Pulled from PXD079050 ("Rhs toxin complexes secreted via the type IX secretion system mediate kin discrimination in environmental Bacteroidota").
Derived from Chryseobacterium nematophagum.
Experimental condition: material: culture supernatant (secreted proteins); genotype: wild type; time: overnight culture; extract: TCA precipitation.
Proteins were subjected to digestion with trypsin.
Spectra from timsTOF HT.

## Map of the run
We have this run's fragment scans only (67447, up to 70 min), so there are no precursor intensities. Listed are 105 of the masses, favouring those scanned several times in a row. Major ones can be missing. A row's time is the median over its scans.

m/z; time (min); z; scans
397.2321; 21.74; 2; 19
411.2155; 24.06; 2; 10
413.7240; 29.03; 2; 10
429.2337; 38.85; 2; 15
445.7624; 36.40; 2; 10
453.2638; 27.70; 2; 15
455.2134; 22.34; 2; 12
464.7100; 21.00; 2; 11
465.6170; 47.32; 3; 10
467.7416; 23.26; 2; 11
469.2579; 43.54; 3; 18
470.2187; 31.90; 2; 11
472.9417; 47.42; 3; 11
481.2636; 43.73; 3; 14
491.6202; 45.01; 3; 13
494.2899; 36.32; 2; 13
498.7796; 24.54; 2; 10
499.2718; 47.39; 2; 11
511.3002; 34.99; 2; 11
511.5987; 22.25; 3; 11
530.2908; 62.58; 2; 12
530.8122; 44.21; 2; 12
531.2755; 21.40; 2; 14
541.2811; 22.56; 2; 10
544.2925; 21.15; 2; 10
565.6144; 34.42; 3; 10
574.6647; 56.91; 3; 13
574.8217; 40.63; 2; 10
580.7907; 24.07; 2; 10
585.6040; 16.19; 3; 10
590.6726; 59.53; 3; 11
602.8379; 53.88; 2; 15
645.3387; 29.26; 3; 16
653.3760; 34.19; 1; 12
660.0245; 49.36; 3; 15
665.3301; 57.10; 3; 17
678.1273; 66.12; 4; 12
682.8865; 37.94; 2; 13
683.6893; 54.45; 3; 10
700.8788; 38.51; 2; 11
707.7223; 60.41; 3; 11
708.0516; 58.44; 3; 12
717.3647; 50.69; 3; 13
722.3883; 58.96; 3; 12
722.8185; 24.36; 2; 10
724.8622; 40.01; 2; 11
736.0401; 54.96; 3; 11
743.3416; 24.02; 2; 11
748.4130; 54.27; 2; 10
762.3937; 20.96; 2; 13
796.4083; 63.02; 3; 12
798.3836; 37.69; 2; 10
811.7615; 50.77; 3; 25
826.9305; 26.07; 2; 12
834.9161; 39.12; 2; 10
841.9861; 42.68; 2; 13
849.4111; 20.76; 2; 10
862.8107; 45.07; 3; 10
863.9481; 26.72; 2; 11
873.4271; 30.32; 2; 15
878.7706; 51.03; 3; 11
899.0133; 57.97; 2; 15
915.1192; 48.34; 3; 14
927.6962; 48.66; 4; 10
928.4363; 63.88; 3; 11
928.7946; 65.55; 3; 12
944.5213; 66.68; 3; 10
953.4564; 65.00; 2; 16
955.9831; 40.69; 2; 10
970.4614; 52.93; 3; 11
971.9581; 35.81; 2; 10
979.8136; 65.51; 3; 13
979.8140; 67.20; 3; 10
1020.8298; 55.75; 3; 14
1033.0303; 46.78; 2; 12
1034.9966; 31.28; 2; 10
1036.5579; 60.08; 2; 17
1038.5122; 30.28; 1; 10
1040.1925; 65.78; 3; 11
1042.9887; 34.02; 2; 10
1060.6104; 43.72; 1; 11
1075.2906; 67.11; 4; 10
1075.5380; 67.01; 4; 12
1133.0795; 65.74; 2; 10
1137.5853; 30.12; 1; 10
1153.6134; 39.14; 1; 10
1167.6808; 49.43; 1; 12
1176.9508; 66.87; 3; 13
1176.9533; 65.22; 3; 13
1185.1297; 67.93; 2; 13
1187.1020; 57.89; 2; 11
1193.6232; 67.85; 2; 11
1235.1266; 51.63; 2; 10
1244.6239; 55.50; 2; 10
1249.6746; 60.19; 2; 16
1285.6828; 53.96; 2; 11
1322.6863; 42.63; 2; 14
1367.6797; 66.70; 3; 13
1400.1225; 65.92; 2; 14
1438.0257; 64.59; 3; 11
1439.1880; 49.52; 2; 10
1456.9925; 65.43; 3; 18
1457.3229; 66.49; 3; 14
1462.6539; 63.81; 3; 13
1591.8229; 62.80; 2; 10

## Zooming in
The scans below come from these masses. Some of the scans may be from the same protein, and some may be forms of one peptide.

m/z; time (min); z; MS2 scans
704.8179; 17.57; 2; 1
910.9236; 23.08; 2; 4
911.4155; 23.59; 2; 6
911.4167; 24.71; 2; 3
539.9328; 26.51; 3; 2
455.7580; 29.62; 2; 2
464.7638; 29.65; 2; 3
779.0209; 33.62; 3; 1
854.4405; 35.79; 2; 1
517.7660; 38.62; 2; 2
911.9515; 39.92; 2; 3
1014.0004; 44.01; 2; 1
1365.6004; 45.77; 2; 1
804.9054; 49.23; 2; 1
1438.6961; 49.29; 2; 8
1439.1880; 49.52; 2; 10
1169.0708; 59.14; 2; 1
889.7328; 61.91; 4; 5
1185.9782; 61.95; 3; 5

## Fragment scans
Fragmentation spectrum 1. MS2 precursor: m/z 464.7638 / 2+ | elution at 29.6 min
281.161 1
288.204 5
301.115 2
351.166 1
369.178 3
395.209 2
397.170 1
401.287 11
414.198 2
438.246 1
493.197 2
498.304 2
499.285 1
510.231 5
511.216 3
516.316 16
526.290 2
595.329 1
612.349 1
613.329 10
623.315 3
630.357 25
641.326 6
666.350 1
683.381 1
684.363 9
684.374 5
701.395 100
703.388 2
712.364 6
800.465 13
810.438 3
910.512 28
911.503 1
Suggested sequence: QVANDLLR [confident, 99%]
Labelled peaks:
288.20	y2
401.29	y3
516.32	y4
630.36	y5
701.40	y6
800.47	y7
641.33	b6
498.30	y4-H2O
499.29	y4-NH3
612.35	y5-H2O
613.33	y5-NH3
683.38	y6-H2O
684.36	y6-NH3
281.16	b3-H2O
395.21	b4-H2O
510.23	b5-H2O
511.22	b5-NH3
623.32	b6-H2O
301.12	AND internal
414.20	ANDL internal

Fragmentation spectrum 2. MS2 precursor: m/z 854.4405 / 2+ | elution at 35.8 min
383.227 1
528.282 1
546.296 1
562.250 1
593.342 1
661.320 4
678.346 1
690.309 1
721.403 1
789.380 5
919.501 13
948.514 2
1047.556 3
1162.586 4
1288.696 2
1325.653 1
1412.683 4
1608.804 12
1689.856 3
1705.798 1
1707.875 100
Suggested sequence: VPVSYDQPTGALYAAR [confident, 99%]
Labelled peaks:
593.34	y5
721.40	y7
919.50	y9
1047.56	y10
1162.59	y11
1325.65	y12
1412.68	y13
1608.80	y15
383.23	b4
546.30	b5
661.32	b6
789.38	b7
528.28	b5-H2O
1707.88	p
562.25	PVSYD internal
690.31	PVSYDQ internal

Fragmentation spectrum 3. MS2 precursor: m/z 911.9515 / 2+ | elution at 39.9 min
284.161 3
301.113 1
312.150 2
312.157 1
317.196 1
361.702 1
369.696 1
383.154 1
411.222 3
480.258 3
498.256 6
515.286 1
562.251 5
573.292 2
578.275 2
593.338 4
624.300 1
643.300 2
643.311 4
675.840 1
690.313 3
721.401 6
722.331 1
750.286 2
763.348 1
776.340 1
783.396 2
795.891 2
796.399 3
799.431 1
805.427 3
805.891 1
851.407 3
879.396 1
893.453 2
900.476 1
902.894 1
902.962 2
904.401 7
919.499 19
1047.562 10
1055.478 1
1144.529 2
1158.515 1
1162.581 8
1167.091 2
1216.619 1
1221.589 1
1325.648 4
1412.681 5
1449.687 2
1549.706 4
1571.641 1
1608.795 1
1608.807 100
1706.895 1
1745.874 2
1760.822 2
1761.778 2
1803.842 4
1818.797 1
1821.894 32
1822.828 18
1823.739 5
Against scan 2, the neutral mass is about 115.02 Da heavier. Recurring here: that scan's y5, y7, y9, y10, y11, y12, y13 and y15. Moved by the same mass: that scan's b4 to 498.26 (b5 here), b6 to 776.34 (b7 here), b7 to 904.40 (b8 here).
Suggested sequence: DVPVSYDQPTGALYAAR [confident, 99%]
Labelled peaks:
317.20	y3
480.26	y4
593.34	y5
721.40	y7
919.50	y9
1047.56	y10
1162.58	y11
1325.65	y12
1412.68	y13
1608.81	y15
312.16	b3
411.22	b4
498.26	b5
776.34	b7
904.40	b8
805.43	y8-NH3
515.29	y10-H2O++
573.29	y11-NH3++
795.89	y15-H2O++
796.40	y15-NH3++
643.31	b6-H2O
284.16	a3
902.96	p-H2O++
562.25	PVSYD internal
690.31	PVSYDQ internal

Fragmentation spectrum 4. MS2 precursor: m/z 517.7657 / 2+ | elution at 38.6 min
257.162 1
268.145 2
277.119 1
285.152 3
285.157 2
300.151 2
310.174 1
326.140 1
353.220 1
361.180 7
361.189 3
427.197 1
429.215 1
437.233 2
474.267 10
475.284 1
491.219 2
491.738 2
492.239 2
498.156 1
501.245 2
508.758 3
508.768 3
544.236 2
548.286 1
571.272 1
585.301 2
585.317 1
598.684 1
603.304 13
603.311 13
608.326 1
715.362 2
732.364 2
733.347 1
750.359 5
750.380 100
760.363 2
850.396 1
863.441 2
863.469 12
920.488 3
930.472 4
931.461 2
Suggested sequence: NGIFEIGER [confident, 99%]
Labelled peaks:
361.18	y3
474.27	y4
603.31	y5
750.38	y6
863.47	y7
920.49	y8
285.16	b3
585.30	y5-H2O
732.36	y6-H2O
733.35	y6-NH3
544.24	b5-NH3
257.16	a3
508.76	p-H2O++
277.12	FE internal

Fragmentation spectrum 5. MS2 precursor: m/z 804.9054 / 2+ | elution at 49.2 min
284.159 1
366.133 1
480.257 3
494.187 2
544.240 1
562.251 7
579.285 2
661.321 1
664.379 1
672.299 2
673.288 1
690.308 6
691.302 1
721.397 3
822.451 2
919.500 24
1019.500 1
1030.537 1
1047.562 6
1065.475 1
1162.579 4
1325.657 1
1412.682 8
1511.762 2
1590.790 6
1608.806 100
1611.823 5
Relative to scan 2, the neutral mass is about 99.07 Da lighter. The peaks in common include scan 2's y7, y9, y10, y11, y12 and y13. Moved by the same mass: that scan's b4 to 284.16 (b3 here), b6 to 562.25 (b5 here), b7 to 690.31 (b6 here).
Suggested sequence: PVSYDQPTGALYAAR [confident, 99%]
Labelled peaks:
480.26	y4
664.38	y6
721.40	y7
822.45	y8
919.50	y9
1047.56	y10
1162.58	y11
1325.66	y12
1412.68	y13
1511.76	y14
284.16	b3
562.25	b5
690.31	b6
1030.54	y10-NH3
544.24	b5-H2O
672.30	b6-H2O
673.29	b6-NH3
1608.81	p
494.19	SYDQ internal

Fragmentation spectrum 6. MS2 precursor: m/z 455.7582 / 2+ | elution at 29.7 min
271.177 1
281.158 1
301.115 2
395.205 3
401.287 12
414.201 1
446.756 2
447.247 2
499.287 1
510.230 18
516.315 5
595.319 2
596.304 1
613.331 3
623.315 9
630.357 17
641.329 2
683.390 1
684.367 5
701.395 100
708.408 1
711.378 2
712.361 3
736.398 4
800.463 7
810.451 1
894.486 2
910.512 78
Suggested sequence: unidentified

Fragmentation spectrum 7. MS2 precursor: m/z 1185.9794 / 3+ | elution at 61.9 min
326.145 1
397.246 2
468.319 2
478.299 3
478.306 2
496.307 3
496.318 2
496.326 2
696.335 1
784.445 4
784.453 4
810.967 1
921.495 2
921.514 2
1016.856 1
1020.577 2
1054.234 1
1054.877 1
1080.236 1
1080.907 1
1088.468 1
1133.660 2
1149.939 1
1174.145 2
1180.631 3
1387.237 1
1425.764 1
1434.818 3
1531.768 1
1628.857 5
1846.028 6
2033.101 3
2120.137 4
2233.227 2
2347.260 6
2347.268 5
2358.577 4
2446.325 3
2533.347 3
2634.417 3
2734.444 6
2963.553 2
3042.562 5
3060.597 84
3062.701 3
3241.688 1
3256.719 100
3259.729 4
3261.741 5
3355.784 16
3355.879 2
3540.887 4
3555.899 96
Suggested sequence: ISVPVPNNTTSVNLSWPESVTSLIVHPHVYLR [confident, 99%]
Labelled peaks:
784.45	y6
921.51	y7
1020.58	y8
1133.66	y9
1434.82	y12
810.97	y14++
2033.10	y17
2120.14	y18
2233.23	y19
2347.26	y20
1174.15	y20++
2446.33	y21
2533.35	y22
2634.42	y23
2963.55	y26
3060.60	y27
3256.72	y29
1628.86	y29++
3355.78	y30
397.25	b4
496.32	b5
3042.56	y27-H2O
478.30	b5-H2O
468.32	a5
3555.90	p
326.15	PNN internal

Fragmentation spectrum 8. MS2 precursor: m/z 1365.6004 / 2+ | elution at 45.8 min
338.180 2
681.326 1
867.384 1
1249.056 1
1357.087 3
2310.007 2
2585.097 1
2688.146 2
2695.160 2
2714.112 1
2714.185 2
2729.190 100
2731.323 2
Suggested sequence: SFADGLSSGNYTATTQ[+0.9840]NFGEVEDYR [doubtful, 20%]; else SFADGLSSGN[+0.9840]YTATTQNFGEVEDYR [doubtful, 15%]; else SFADGLSSGNYTATTQN[+0.9840]FGEVEDYR [doubtful, 10%]; else SFADGLSSGNYTATTQNFGEVEDYR selected as M+1 [doubtful, 5%]; else another sequence or form [tentative, 50%]
Labelled peaks (best match):
338.18	y2
681.33	y5
867.38	y7
2310.01	y21
1357.09	p-NH3++

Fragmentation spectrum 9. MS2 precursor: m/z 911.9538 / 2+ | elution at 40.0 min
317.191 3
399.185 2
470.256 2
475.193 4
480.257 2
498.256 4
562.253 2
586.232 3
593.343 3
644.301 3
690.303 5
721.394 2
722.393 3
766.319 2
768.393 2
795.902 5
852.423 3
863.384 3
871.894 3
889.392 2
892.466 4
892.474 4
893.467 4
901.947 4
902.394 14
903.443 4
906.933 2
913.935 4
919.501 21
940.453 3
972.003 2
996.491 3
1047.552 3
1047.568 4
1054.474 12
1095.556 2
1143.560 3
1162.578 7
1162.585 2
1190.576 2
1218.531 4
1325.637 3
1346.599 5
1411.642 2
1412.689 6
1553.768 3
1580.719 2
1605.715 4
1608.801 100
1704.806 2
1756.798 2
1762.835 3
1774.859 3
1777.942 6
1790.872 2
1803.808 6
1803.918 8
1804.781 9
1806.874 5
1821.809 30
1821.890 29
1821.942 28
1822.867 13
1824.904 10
Same precursor as scan 3 and at about the same time. The peaks in common include scan 3's y5, y7, y9, y10, y11, y12, y13 and y15.
Suggested sequence: DVPVSYDQPTGALYAAR [confident, 99%]
Labelled peaks:
317.19	y3
480.26	y4
593.34	y5
721.39	y7
919.50	y9
1047.55	y10
1162.59	y11
1325.64	y12
1412.69	y13
1608.80	y15
498.26	b5
795.90	y15-H2O++
903.44	p-NH3++
562.25	PVSYD internal

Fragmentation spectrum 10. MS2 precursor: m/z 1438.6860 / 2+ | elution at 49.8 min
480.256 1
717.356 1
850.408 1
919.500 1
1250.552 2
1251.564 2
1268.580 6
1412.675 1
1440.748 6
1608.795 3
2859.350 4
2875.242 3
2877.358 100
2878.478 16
Suggested sequence: IATNTAYDFGDVPVSYDQPTGALYAAR [doubtful, 30%]; else LATNTAYDFGDVPVSYDQPTGALYAAR [doubtful, 30%]; else another sequence or form [tentative, 40%]
These differ only by I and L, which have the same mass.
Labelled peaks (best match):
480.26	y4
919.50	y9
1412.68	y13
1608.80	y15
1268.58	b12
717.36	b7-H2O
1250.55	b12-H2O
1251.56	b12-NH3

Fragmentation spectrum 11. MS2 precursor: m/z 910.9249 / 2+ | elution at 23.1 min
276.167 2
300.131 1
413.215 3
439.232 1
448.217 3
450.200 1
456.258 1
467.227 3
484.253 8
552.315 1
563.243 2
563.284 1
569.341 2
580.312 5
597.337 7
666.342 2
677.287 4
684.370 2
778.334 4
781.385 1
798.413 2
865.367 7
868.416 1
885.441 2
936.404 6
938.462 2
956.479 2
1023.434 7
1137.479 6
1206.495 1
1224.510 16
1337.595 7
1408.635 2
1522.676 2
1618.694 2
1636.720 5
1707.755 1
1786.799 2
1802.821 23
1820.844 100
Suggested sequence: LANNALSNSASTNDGDTR [confident, 99%]
Labelled peaks:
276.17	y2
448.22	y4
563.24	y5
677.29	y6
778.33	y7
865.37	y8
936.40	y9
1023.43	y10
1137.48	y11
1224.51	y12
1337.60	y13
1408.64	y14
1522.68	y15
1636.72	y16
1707.76	y17
413.22	b4
484.25	b5
597.34	b6
684.37	b7
798.41	b8
885.44	b9
956.48	b10
1206.50	y12-H2O
467.23	b5-NH3
580.31	b6-NH3
781.39	b8-NH3
868.42	b9-NH3
938.46	b10-H2O
456.26	a5
569.34	a6
1820.84	p
300.13	ANN internal

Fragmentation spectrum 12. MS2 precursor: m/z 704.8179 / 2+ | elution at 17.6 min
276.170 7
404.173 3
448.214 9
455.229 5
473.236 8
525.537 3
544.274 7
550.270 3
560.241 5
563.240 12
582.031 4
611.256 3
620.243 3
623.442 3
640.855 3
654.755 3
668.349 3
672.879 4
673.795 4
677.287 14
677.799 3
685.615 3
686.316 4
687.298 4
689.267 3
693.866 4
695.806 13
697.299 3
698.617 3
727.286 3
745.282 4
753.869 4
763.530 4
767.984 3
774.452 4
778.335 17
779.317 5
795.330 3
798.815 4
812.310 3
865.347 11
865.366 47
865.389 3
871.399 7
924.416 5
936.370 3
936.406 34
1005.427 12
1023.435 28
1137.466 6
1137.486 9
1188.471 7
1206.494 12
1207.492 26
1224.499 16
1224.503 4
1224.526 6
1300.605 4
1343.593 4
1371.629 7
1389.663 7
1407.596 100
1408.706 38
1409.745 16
Relative to scan 11, the neutral mass is about 412.21 Da lighter. Shared peaks include that scan's y5, y6, y7, y8, y9, y10, y11 and y12. Moved by the same mass: that scan's b9 to 473.24 (b5 here), b10 to 544.27 (b6 here).
Suggested sequence: ALSNSASTNDGDTR [confident, 99%]
Labelled peaks:
276.17	y2
448.21	y4
563.24	y5
677.29	y6
778.34	y7
865.37	y8
936.41	y9
1023.44	y10
1137.49	y11
1224.50	y12
473.24	b5
544.27	b6
1005.43	y10-H2O
560.24	y11-H2O++
1206.49	y12-H2O
1207.49	y12-NH3
455.23	b5-H2O
695.81	p-H2O++

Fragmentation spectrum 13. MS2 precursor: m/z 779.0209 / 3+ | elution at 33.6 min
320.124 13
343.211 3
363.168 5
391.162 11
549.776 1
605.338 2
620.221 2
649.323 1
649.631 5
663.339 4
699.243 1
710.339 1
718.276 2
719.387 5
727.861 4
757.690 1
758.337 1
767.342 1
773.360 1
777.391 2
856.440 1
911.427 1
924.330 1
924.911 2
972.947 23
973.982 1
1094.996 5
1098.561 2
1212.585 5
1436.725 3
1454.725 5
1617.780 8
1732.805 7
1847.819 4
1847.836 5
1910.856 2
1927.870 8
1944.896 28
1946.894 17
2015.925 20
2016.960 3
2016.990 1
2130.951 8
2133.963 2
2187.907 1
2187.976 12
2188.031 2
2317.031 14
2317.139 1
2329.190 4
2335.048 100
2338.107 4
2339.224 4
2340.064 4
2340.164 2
Suggested sequence: FGDAPDDYELNNQHNYVPAR [confident, 99%]
Labelled peaks:
343.21	y3
605.34	y5
719.39	y6
856.44	y7
1098.56	y9
549.78	y9++
1212.59	y10
663.34	y11++
1454.73	y12
727.86	y12++
1617.78	y13
1732.81	y14
1847.84	y15
1944.90	y16
972.95	y16++
2015.93	y17
2130.95	y18
2187.98	y19
320.12	b3
391.16	b4
718.28	b7
1436.73	y12-H2O
1927.87	y16-NH3
363.17	a4
2335.05	p
620.22	PDDYE internal

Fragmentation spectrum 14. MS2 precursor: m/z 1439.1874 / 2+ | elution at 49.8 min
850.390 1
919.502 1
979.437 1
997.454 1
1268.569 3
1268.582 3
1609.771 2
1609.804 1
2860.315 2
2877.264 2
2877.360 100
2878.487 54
Suggested sequence: IATNTAYDFGDVPVSYDQ[+0.9840]PTGALYAAR [doubtful, 25%]; else LATNTAYDFGDVPVSYDQ[+0.9840]PTGALYAAR [doubtful, 25%]; else another sequence or form [tentative, 50%]
These differ only by I and L, which have the same mass.
Labelled peaks (best match):
919.50	y9
1609.77	y15
850.39	b8
997.45	b9
1268.58	b12
979.44	b9-H2O
2877.36	p

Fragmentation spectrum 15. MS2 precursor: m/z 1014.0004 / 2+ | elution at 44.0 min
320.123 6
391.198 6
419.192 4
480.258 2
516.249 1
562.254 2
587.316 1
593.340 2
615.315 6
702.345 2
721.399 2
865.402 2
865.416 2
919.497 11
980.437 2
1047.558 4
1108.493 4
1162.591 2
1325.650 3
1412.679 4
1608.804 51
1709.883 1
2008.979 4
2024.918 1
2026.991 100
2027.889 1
Against scan 9, this peptide measures about 204.09 Da heavier. Recurring here: that scan's y5, y7, y9, y10, y11, y12, y13 and y15. Moved by the same mass: scan 9's b5 to 702.35 (b7 here).
Suggested sequence: FGDVPVSYDQPTGALYAAR [confident, 99%]
Labelled peaks:
480.26	y4
593.34	y5
721.40	y7
919.50	y9
1047.56	y10
1162.59	y11
1325.65	y12
1412.68	y13
1608.80	y15
320.12	b3
419.19	b4
516.25	b5
615.32	b6
702.35	b7
865.40	b8
980.44	b9
1108.49	b10
391.20	a4
587.32	a6
2026.99	p
562.25	PVSYD internal

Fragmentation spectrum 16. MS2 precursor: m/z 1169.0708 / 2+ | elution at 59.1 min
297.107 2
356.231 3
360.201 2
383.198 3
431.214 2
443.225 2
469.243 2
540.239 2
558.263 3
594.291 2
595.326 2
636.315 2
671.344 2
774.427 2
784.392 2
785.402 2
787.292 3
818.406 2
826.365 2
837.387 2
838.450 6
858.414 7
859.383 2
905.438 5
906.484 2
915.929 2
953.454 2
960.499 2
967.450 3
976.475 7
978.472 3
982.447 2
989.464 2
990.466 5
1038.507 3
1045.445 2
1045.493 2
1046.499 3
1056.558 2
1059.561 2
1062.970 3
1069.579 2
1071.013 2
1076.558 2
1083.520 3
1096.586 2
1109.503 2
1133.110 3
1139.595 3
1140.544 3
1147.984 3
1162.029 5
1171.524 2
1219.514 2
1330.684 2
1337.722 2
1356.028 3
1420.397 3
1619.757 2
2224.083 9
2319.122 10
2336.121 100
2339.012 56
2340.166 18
Suggested sequence: LSNQNLQDFTTVASGGATLDER [tentative, 60%]; else another sequence or form [tentative, 40%]
Labelled peaks:
818.41	y8
905.44	y9
976.48	y10
443.23	b4
540.24	b5-NH3

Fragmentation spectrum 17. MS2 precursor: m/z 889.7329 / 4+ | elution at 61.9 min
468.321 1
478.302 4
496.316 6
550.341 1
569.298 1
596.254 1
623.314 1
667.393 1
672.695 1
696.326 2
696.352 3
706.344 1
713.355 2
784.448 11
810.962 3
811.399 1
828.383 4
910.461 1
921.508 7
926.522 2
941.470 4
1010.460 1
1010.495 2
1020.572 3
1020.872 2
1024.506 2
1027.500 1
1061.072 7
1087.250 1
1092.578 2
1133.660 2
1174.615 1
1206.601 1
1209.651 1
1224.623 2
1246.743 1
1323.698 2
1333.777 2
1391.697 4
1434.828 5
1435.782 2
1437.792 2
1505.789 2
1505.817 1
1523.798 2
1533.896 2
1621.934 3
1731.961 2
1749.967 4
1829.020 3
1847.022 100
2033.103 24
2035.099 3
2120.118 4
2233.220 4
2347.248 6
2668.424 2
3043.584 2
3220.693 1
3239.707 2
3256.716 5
The same neutral mass as scan 7, at another charge and at about the same time. Shared peaks include scan 7's y9, y12, y14++, y17, y18, y19, y20 and y29.
Suggested sequence: ISVPVPNNTTSVNLSWPESVTSLIVHPHVYLR [confident, 99%]
Labelled peaks:
550.34	y4
784.45	y6
921.51	y7
1020.57	y8
1133.66	y9
1246.74	y10
1333.78	y11
667.39	y11++
1434.83	y12
1533.90	y13
810.96	y14++
1749.97	y15
1847.02	y16
2033.10	y17
2120.12	y18
2233.22	y19
2347.25	y20
1020.87	y27+++
3256.72	y29
496.32	b5
1209.65	b12
1323.70	b13
1523.80	b15
1731.96	y15-H2O
1829.02	y16-H2O
3043.58	y27-NH3
3239.71	y29-NH3
478.30	b5-H2O
1092.58	b11-H2O
1505.79	b15-H2O
468.32	a5
623.31	PVPNNT internal

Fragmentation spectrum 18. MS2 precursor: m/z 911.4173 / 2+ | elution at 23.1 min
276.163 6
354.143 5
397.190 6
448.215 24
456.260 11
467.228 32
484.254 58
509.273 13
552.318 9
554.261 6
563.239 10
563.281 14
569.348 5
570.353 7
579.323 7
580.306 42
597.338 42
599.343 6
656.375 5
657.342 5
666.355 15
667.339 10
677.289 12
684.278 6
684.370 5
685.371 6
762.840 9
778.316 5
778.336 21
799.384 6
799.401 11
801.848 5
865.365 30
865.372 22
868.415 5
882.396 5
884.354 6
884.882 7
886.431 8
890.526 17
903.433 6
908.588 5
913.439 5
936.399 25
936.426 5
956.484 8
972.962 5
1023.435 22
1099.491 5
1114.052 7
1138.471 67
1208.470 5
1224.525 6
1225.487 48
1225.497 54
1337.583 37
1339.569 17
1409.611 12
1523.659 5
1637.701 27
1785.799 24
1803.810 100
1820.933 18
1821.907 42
Against scan 11, the neutral mass is about 0.98 Da heavier. Recurring here: scan 11's y2, y4, y5, y6, y7, y8, y9 and y10. Moved by the same mass: that scan's b8 to 799.40, b9 to 886.43, y11 to 1138.47, y12 to 1225.50, y14 to 1409.61.
Suggested sequence: LANNALSN[+0.9840]SASTNDGDTR [confident, 99%]
Labelled peaks:
276.16	y2
448.22	y4
563.24	y5
677.29	y6
778.34	y7
865.37	y8
936.40	y9
1023.44	y10
1138.47	y11
1225.50	y12
1409.61	y14
1523.66	y15
1637.70	y16
484.25	b5
597.34	b6
684.37	b7
799.40	b8
886.43	b9
1208.47	y12-NH3
467.23	b5-NH3
579.32	b6-H2O
580.31	b6-NH3
666.36	b7-H2O
667.34	b7-NH3
868.42	b9-H2O
456.26	a5
656.38	a7

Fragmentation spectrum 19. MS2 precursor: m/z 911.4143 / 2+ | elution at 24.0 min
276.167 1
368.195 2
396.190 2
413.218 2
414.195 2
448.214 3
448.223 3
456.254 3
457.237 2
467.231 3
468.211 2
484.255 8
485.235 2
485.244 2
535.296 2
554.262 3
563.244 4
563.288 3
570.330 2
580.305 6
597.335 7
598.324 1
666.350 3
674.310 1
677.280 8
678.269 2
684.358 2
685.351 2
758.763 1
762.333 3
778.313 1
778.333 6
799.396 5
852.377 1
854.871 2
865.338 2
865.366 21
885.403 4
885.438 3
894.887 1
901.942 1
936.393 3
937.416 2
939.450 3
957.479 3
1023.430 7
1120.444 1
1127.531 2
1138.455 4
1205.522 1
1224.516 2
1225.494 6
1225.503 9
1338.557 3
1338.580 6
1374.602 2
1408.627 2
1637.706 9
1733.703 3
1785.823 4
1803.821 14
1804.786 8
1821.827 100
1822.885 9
Same precursor as scan 18. Recurring here: that scan's y6, y7, y8, y9, y10, y11, y12 and y16.
Suggested sequence: LANNALSN[+0.9840]SASTNDGDTR [confident, 99%]
Labelled peaks:
276.17	y2
448.21	y4
563.24	y5
677.28	y6
778.33	y7
865.37	y8
936.39	y9
1023.43	y10
1138.46	y11
1225.49	y12
1338.58	y13
762.33	y15++
1637.71	y16
854.87	y17++
413.22	b4
484.26	b5
597.34	b6
684.36	b7
799.40	b8
957.48	b10
1374.60	b14
1120.44	y11-H2O
396.19	b4-NH3
467.23	b5-NH3
580.31	b6-NH3
666.35	b7-H2O
939.45	b10-H2O
1127.53	b12-H2O
456.25	a5
1821.83	p

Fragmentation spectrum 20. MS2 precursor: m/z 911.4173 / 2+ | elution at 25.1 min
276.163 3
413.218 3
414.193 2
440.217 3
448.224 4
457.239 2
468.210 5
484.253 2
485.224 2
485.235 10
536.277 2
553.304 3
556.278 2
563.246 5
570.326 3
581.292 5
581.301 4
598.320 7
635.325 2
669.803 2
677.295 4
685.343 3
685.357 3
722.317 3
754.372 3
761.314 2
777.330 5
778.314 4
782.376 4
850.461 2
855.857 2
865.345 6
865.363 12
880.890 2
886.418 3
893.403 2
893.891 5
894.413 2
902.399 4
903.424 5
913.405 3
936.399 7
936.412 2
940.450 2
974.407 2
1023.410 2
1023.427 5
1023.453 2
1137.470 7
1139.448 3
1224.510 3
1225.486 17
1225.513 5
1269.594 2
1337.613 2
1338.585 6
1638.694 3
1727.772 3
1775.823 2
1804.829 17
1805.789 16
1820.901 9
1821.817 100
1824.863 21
The same precursor as scan 18, but 2 min later. A modification may sit on another residue here, which would move the fragments between the two sites. Shared peaks include scan 18's b9, y2, y5, y6, y8, y9 and y10.
Suggested sequence: LAN[+0.9840]NALSNSASTNDGDTR [leaning, 70%]; else LANN[+0.9840]ALSNSASTNDGDTR [doubtful, 25%]
Too few site-determining ions to place the modification firmly.
Labelled peaks (best match):
276.16	y2
563.25	y5
677.30	y6
865.36	y8
936.40	y9
1023.43	y10
1137.47	y11
1224.51	y12
1337.61	y13
414.19	b4
485.24	b5
598.32	b6
685.36	b7
886.42	b9
761.31	y7-NH3
468.21	b5-NH3
581.29	b6-NH3
782.38	b8-NH3
940.45	b10-NH3
457.24	a5
570.33	a6
902.40	p-H2O++
1821.82	p
1225.51	y12 isotope

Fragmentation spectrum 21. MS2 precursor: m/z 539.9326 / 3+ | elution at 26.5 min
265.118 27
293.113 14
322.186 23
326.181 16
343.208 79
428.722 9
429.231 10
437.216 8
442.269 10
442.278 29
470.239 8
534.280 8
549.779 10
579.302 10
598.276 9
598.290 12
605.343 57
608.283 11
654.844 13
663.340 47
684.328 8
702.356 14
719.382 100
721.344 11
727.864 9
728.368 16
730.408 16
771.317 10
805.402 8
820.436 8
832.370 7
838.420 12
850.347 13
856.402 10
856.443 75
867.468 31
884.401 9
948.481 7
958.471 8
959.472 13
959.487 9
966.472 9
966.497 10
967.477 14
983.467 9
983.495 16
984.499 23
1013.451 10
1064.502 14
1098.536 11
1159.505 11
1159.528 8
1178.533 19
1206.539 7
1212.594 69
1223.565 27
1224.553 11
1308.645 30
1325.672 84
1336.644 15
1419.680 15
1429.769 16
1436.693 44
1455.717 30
Relative to scan 13, the neutral mass is about 717.26 Da lighter. Shared peaks include that scan's y3, y5, y6, y7, y9++, y10, y11++ and y12++.
Suggested sequence: YELNNQHNYVPAR [confident, 99%]
Labelled peaks:
343.21	y3
442.28	y4
605.34	y5
719.38	y6
856.44	y7
428.72	y7++
984.50	y8
1098.54	y9
549.78	y9++
1212.59	y10
1325.67	y11
663.34	y11++
727.86	y12++
293.11	b2
1013.45	b8
326.18	y3-NH3
702.36	y6-NH3
967.48	y8-NH3
598.29	y10-NH3++
1308.65	y11-NH3
1436.69	y12-H2O
265.12	a2
470.24	LNNQ internal
728.37	y12++ isotope

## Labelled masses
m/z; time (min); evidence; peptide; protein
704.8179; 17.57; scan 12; ALSNSASTNDGDTR; GEVED domain-containing protein (A0A3M7LAN5)
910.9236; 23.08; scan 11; LANNALSNSASTNDGDTR; GEVED domain-containing protein (A0A3M7LAN5)
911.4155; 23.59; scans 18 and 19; LANNALSN[+0.9840]SASTNDGDTR; GEVED domain-containing protein (A0A3M7LAN5)
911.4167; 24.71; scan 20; LAN[+0.9840]NALSNSASTNDGDTR (site uncertain); GEVED domain-containing protein (A0A3M7LAN5)
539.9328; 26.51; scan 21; YELNNQHNYVPAR; GEVED domain-containing protein (A0A3M7LAN5)
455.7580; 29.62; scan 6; unlabelled; -
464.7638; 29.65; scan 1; QVANDLLR; GEVED domain-containing protein (A0A3M7LAN5)
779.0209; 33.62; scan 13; FGDAPDDYELNNQHNYVPAR; GEVED domain-containing protein (A0A3M7LAN5)
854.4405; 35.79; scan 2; VPVSYDQPTGALYAAR; GEVED domain-containing protein (A0A3M7LAN5)
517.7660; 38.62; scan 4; NGIFEIGER; GEVED domain-containing protein (A0A3M7LAN5)
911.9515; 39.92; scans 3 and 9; DVPVSYDQPTGALYAAR; GEVED domain-containing protein (A0A3M7LAN5)
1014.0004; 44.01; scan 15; FGDVPVSYDQPTGALYAAR; GEVED domain-containing protein (A0A3M7LAN5)
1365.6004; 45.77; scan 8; SFADGLSSGNYTATTQ[+0.9840]NFGEVEDYR (only a guess); GEVED domain-containing protein (A0A3M7LAN5), if the peptide is right
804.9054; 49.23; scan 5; PVSYDQPTGALYAAR; GEVED domain-containing protein (A0A3M7LAN5)
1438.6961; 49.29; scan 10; IATNTAYDFGDVPVSYDQPTGALYAAR (only a guess); GEVED domain-containing protein (A0A3M7LAN5), if the peptide is right
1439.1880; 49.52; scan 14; IATNTAYDFGDVPVSYDQ[+0.9840]PTGALYAAR (only a guess); GEVED domain-containing protein (A0A3M7LAN5), if the peptide is right
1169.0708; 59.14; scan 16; LSNQNLQDFTTVASGGATLDER (uncertain); GEVED domain-containing protein (A0A3M7LAN5), if the peptide is right
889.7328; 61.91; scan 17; ISVPVPNNTTSVNLSWPESVTSLIVHPHVYLR; GEVED domain-containing protein (A0A3M7LAN5)
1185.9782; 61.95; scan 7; ISVPVPNNTTSVNLSWPESVTSLIVHPHVYLR; GEVED domain-containing protein (A0A3M7LAN5)

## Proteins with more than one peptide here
- Scans 1, 2, 3, 4, 5, 7, 9, 11, 12, 13, 15, 17, 18, 19, 20 and 21: 11 peptides of GEVED domain-containing protein (D1632_15945, A0A3M7LAN5). These scans cover residues 1086-1093, 1209-1226, 1260-1278, 1358-1398 and 1450-1469 of its 3014 residues. Scans 8, 10, 14 and 16 may belong here too.